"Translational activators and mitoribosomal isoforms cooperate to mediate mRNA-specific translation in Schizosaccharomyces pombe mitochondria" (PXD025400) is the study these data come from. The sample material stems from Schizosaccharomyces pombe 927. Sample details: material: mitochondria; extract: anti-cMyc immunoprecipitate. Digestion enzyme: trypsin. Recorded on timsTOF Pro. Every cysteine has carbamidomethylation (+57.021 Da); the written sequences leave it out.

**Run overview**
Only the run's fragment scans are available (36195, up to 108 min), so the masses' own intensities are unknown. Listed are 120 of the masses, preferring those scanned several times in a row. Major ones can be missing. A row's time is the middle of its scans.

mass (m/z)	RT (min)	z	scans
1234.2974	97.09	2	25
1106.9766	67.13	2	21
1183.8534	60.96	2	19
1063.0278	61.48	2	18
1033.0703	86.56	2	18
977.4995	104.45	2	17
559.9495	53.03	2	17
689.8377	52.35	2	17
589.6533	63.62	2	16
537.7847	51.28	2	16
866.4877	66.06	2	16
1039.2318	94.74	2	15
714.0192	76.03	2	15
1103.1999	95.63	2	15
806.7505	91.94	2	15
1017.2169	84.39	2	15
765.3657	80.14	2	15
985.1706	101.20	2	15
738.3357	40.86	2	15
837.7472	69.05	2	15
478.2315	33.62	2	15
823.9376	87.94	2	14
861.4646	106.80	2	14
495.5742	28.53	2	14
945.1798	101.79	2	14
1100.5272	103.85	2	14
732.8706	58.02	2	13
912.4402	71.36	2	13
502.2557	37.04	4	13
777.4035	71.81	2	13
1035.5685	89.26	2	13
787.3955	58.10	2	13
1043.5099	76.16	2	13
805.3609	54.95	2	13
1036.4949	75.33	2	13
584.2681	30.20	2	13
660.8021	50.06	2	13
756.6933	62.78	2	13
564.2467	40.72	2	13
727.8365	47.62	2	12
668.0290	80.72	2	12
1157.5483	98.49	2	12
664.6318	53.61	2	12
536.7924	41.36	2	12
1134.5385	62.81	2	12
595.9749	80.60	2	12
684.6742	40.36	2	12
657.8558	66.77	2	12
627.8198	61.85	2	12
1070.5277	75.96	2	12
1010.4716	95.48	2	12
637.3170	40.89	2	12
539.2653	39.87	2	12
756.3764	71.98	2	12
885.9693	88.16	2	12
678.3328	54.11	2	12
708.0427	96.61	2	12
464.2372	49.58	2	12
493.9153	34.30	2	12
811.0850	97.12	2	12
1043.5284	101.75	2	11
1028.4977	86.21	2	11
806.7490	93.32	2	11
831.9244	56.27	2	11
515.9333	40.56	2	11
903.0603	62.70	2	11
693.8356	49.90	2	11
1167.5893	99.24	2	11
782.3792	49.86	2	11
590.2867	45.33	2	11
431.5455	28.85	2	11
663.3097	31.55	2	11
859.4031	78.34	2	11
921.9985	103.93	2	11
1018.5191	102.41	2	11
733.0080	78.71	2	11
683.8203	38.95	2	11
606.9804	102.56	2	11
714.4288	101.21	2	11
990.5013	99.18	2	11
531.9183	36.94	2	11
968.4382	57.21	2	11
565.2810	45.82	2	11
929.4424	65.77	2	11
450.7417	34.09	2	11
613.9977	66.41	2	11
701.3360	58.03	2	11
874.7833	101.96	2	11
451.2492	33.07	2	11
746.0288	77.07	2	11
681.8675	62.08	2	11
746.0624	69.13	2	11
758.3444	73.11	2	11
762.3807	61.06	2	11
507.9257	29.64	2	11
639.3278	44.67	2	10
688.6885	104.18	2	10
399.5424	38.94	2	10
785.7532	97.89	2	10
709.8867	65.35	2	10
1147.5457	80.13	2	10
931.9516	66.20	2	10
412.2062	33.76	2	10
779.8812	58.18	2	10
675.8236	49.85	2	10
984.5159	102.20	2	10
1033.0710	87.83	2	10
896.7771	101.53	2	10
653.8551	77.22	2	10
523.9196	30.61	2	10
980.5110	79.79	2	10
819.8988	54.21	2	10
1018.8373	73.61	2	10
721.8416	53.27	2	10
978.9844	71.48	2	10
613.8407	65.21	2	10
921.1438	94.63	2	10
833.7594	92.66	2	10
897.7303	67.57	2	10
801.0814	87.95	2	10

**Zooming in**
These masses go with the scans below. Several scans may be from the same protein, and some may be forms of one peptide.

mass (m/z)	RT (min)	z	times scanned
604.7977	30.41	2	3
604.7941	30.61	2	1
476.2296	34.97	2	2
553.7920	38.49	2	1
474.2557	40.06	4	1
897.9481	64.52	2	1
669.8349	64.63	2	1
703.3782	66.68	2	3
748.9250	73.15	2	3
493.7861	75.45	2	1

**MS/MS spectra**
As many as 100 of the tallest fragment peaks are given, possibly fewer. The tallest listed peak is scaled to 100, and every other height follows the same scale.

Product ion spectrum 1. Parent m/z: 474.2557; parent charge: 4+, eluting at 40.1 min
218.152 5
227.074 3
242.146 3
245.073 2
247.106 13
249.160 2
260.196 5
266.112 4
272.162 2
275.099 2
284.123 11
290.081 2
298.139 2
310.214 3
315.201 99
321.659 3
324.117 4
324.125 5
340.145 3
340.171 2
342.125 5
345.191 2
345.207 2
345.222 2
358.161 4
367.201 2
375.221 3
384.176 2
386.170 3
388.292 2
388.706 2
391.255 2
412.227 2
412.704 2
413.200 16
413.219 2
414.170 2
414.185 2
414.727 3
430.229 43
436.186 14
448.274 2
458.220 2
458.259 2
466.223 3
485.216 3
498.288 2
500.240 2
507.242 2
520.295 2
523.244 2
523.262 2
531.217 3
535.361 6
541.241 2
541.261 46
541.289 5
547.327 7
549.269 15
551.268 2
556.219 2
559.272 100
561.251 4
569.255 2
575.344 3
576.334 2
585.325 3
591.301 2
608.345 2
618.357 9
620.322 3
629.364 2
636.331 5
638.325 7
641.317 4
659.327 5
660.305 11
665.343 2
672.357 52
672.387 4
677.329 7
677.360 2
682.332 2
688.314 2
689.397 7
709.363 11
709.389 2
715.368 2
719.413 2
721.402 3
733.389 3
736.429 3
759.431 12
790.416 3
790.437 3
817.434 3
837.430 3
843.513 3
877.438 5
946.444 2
Top hit: unidentified
A peptide near this m/z would explain some peaks: ASIQLCEK [z=2] - b3 272.16, y3 436.19, y4 549.27, y5 677.33, y6 790.42

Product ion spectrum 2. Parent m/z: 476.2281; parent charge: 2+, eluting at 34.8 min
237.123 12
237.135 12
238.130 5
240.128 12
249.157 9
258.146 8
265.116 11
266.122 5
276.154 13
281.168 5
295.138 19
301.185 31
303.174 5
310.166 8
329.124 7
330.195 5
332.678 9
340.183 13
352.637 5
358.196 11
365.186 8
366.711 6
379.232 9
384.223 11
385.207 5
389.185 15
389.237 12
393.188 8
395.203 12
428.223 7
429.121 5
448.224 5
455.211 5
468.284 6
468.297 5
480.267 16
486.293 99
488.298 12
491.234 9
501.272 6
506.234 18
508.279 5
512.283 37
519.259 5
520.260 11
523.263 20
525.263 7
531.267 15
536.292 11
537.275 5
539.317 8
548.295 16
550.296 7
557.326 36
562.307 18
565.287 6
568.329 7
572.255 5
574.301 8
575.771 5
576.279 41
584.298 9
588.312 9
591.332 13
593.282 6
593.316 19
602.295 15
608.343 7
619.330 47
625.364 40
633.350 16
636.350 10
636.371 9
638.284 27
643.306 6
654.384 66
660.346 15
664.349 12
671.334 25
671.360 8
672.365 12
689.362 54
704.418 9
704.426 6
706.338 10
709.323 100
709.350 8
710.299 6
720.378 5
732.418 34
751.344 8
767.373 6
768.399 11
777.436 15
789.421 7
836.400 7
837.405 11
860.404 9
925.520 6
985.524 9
Top hit: EIADQYGR (0.75) or another sequence or form (0.25)
Protein: Uncharacterized transporter C3B8.04c (SPBC3B8.04c, O59712), if the peptide is right
Assignments:
709.32: y6
638.28: y5
523.26: y4
506.23: y4-17
395.20: y3

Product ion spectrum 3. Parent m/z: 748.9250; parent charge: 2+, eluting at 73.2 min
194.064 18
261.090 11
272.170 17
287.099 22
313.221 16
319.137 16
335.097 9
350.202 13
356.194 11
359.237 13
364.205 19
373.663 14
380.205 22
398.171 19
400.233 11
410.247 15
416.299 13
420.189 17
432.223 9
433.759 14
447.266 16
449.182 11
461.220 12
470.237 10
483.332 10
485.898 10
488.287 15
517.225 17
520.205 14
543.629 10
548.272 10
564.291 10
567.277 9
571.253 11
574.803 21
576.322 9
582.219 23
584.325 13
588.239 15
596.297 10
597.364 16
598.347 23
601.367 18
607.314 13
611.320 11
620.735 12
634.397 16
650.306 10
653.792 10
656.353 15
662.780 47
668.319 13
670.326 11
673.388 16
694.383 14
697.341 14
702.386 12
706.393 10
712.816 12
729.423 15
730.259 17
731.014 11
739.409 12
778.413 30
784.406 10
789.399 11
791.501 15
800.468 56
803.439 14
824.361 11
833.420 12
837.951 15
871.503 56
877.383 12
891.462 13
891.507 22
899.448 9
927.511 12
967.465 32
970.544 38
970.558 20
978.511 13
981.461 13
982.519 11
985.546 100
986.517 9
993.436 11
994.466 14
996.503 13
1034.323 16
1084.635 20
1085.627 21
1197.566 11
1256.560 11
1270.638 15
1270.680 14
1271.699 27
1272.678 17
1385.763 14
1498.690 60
Top hit: ILGEVNAAQLEIAR (0.99)
Protein: GMP synthase [glutamine-hydrolyzing] (gua2, Q9P772)
Assignments:
985.55: y9
800.47: y7
871.50: y8
601.37: y5
729.42: y6
488.29: y4
1270.68: y12
359.24: y3

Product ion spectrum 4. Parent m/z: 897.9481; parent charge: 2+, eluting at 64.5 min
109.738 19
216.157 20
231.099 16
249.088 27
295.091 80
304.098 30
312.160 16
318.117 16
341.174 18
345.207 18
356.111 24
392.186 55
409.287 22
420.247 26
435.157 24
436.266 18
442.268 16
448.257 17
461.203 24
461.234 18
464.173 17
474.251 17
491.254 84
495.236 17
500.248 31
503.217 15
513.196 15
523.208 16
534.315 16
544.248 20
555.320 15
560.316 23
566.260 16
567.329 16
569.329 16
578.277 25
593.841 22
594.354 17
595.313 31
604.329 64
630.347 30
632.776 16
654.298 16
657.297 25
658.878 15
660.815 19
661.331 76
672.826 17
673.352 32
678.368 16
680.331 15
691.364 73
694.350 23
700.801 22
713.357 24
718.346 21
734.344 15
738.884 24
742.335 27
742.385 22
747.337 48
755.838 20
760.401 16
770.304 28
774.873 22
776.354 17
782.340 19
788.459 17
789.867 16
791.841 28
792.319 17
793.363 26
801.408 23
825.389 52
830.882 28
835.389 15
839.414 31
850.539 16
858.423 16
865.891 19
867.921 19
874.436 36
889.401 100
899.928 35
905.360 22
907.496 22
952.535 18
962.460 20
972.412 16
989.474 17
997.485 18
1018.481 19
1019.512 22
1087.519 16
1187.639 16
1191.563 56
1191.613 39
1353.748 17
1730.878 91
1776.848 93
Top hit: VLYDISSKPPATVEM(ox)E (0.90)
Protein: GMP synthase [glutamine-hydrolyzing] (gua2, Q9P772)
Assignments:
889.40: y8
491.25: b4
295.09: y2
691.36: b6
604.33: b5
1191.56: y11
392.19: int(LYD)
673.35: b6-18
839.41: y15-18(2+)
595.31: int(PPATVE)
500.25: y9-18(2+)
742.39: b14-17(2+)
544.25: y10-17(2+)
1353.75: b13-18
231.10: y2-64
523.21: y4
760.40: b7-18

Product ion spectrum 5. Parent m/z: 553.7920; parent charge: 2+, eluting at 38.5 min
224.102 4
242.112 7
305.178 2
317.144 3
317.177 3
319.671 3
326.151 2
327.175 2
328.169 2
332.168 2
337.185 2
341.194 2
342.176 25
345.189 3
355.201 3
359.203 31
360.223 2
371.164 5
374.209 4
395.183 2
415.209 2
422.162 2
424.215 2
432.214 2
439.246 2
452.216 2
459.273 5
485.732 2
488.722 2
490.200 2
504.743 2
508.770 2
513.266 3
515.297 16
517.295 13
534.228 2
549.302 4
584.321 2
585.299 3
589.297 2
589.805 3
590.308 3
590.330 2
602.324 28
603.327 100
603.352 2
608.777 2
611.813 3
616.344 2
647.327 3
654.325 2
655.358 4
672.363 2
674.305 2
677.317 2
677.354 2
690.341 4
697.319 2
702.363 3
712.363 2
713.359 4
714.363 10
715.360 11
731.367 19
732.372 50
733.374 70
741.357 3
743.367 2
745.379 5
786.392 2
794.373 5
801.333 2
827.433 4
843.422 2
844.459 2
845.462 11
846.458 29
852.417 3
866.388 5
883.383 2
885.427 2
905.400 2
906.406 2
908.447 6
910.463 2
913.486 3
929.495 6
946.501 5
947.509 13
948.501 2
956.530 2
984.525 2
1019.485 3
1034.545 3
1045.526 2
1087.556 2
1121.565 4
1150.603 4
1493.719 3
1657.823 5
Top hit: no confident match

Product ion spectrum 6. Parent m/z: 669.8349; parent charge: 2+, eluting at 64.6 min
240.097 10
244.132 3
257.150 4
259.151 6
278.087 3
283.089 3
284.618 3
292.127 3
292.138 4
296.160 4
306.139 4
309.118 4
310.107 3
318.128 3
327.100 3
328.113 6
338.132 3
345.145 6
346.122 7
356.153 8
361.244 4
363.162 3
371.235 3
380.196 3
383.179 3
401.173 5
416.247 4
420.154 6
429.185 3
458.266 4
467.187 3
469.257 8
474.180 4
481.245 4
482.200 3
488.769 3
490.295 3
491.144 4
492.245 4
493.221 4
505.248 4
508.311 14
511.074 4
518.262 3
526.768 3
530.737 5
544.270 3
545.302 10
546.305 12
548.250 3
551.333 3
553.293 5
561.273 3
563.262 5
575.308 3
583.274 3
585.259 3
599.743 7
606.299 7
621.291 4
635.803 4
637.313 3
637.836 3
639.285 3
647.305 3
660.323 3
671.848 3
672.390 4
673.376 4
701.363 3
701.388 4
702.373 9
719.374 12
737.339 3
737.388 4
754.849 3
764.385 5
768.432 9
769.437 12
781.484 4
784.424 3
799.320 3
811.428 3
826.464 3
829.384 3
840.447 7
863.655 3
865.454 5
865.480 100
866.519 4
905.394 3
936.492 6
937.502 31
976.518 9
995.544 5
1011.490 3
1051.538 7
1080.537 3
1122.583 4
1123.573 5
Top hit: ESEQPPYFTIK (0.99)
Protein: Uncharacterized transporter C3B8.04c (SPBC3B8.04c, O59712)
Assignments:
865.48: y7
508.31: y4
719.37: int(PPYFTI)
976.52: y8-17
768.43: y6
346.12: b3
328.11: b3-18
474.18: b4
1122.58: y9
361.24: y3
318.13: a3
488.77: y8-17(2+)
490.30: y4-18

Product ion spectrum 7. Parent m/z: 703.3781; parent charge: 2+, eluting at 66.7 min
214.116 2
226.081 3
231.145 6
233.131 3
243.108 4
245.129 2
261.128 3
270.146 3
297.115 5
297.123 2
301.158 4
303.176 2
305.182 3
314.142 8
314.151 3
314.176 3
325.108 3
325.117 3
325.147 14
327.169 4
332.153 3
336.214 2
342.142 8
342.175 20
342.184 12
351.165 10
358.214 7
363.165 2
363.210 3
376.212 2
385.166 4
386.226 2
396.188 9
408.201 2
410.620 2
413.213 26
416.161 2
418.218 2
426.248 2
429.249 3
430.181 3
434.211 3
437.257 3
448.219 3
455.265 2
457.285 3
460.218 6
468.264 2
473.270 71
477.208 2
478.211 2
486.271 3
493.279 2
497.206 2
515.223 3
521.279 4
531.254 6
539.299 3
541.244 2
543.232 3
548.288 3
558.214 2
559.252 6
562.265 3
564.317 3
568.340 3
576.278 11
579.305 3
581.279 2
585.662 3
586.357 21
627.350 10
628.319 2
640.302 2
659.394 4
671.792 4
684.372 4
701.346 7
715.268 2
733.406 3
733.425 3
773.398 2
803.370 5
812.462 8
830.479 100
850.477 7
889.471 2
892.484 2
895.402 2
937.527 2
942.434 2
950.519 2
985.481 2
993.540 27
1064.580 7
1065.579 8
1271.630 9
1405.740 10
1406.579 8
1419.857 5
Top hit: VNQAYPFLPATGK (0.99)
Protein: Uncharacterized transporter C3B8.04c (SPBC3B8.04c, O59712)
Assignments:
830.48: y8
473.27: y5
993.54: y9
413.21: b4
586.36: y6
342.18: b3
325.15: b3-17
576.28: b5
1405.74: precursor
627.35: int(PFLPAT)
396.19: b4-17
1065.58: y10 iso1
812.46: y8-18
358.21: y4-18
1064.58: y10
559.25: b5-17
460.22: int(QAYP)
803.37: b7-17
327.17: int(PATG)
243.11: int(NQ)
521.28: int(YPFL)
733.43: y7
270.15: int(PAT)
305.18: y3
568.34: y6-18
429.25: int(FLPA)
214.12: b2
245.13: int(PF)
455.27: y5-18
363.17: int(QAY)
376.21: y4
477.21: int(NQAY)

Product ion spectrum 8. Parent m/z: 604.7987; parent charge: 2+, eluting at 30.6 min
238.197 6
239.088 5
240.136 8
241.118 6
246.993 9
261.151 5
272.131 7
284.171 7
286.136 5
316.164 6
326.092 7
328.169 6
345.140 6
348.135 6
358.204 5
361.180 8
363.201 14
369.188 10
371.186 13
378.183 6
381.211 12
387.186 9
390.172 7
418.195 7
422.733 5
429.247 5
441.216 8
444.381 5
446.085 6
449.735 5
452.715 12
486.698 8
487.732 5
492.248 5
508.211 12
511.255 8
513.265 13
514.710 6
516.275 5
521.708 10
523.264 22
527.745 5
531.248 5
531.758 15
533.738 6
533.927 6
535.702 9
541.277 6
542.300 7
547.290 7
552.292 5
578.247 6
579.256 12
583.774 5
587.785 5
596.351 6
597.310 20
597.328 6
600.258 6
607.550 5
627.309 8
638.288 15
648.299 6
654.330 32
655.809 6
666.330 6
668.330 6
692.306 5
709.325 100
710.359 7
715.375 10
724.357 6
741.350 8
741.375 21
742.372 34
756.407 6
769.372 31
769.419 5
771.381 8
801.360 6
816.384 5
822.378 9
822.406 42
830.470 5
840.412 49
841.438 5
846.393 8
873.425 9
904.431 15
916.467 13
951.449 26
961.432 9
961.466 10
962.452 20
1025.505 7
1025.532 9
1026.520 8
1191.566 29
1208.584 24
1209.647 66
Top hit: EKEIADQYGR (0.99)
Protein: Uncharacterized transporter C3B8.04c (SPBC3B8.04c, O59712)
Assignments:
709.33: y6
822.41: y7
951.45: y8
1208.58: precursor
523.26: y4
531.76: y9-17(2+)
638.29: y5
387.19: b3
240.14: b2-18
668.33: b6-18
241.12: b2-17
Apparently also in the isolation window: FTGYSGPHSTR [z=2] - y3 363.20, y5 597.31, y6 654.33, y8 904.43

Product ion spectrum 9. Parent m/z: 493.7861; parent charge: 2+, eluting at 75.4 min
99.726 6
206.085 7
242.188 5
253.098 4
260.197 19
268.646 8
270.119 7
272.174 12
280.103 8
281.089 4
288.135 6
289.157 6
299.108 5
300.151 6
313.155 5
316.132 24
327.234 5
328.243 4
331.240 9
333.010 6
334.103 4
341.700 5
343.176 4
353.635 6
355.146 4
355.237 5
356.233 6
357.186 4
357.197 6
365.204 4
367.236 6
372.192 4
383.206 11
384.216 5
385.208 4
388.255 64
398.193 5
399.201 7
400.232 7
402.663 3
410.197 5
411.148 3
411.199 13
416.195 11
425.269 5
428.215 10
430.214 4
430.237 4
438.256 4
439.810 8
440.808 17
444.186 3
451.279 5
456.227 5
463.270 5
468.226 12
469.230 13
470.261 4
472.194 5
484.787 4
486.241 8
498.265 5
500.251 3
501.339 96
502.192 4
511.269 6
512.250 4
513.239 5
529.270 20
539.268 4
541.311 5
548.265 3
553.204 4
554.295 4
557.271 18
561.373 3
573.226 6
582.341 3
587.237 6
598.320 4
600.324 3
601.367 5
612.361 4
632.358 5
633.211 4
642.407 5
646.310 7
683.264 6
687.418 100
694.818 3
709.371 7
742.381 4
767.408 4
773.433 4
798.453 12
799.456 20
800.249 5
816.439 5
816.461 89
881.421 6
Top hit: no reliable match

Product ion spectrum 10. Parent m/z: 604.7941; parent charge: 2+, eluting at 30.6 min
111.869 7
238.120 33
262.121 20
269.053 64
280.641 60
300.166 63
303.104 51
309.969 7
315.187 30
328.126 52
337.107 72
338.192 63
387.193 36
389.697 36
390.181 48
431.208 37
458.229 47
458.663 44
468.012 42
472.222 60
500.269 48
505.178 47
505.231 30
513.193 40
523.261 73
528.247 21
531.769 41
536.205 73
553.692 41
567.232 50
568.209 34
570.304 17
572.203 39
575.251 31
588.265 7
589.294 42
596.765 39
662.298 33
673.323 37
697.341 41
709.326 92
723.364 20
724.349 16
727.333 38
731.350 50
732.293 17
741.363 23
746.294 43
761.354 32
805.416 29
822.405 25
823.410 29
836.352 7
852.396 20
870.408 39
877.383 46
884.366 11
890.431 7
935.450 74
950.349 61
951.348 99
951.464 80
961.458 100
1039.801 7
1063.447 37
The same precursor as scan 8 and at about the same time. The peaks in common include scan 8's b3, y4, y6, y7 and y8.
Top hit: EKEIADQYGR (0.90)
Protein: Uncharacterized transporter C3B8.04c (SPBC3B8.04c, O59712)
Assignments:
709.33: y6
951.46: y8
523.26: y4
500.27: b4
531.77: y9-17(2+)
387.19: b3
822.41: y7

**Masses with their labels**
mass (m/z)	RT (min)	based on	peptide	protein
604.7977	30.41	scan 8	EKEIADQYGR	SPBC3B8.04c
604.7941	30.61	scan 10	EKEIADQYGR	SPBC3B8.04c
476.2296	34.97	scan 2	EIADQYGR (uncertain)	SPBC3B8.04c, if the peptide is right
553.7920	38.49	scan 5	unassigned	-
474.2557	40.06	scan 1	unassigned	-
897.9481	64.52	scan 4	VLYDISSKPPATVEM(ox)E	gua2
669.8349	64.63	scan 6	ESEQPPYFTIK	SPBC3B8.04c
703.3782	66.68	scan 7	VNQAYPFLPATGK	SPBC3B8.04c
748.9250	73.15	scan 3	ILGEVNAAQLEIAR	gua2
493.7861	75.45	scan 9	unassigned	-

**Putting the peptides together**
- Scans 3 and 4: 2 peptides of GMP synthase [glutamine-hydrolyzing] (gua2, Q9P772). These scans cover residues 425-438 and 524-539 of its 539 residues.
- Scans 6, 7, 8 and 10: 3 peptides of Uncharacterized transporter C3B8.04c (SPBC3B8.04c, O59712). These scans cover residues 81-90, 296-308 and 380-390 of its 867 residues. Scan 2 may belong here too.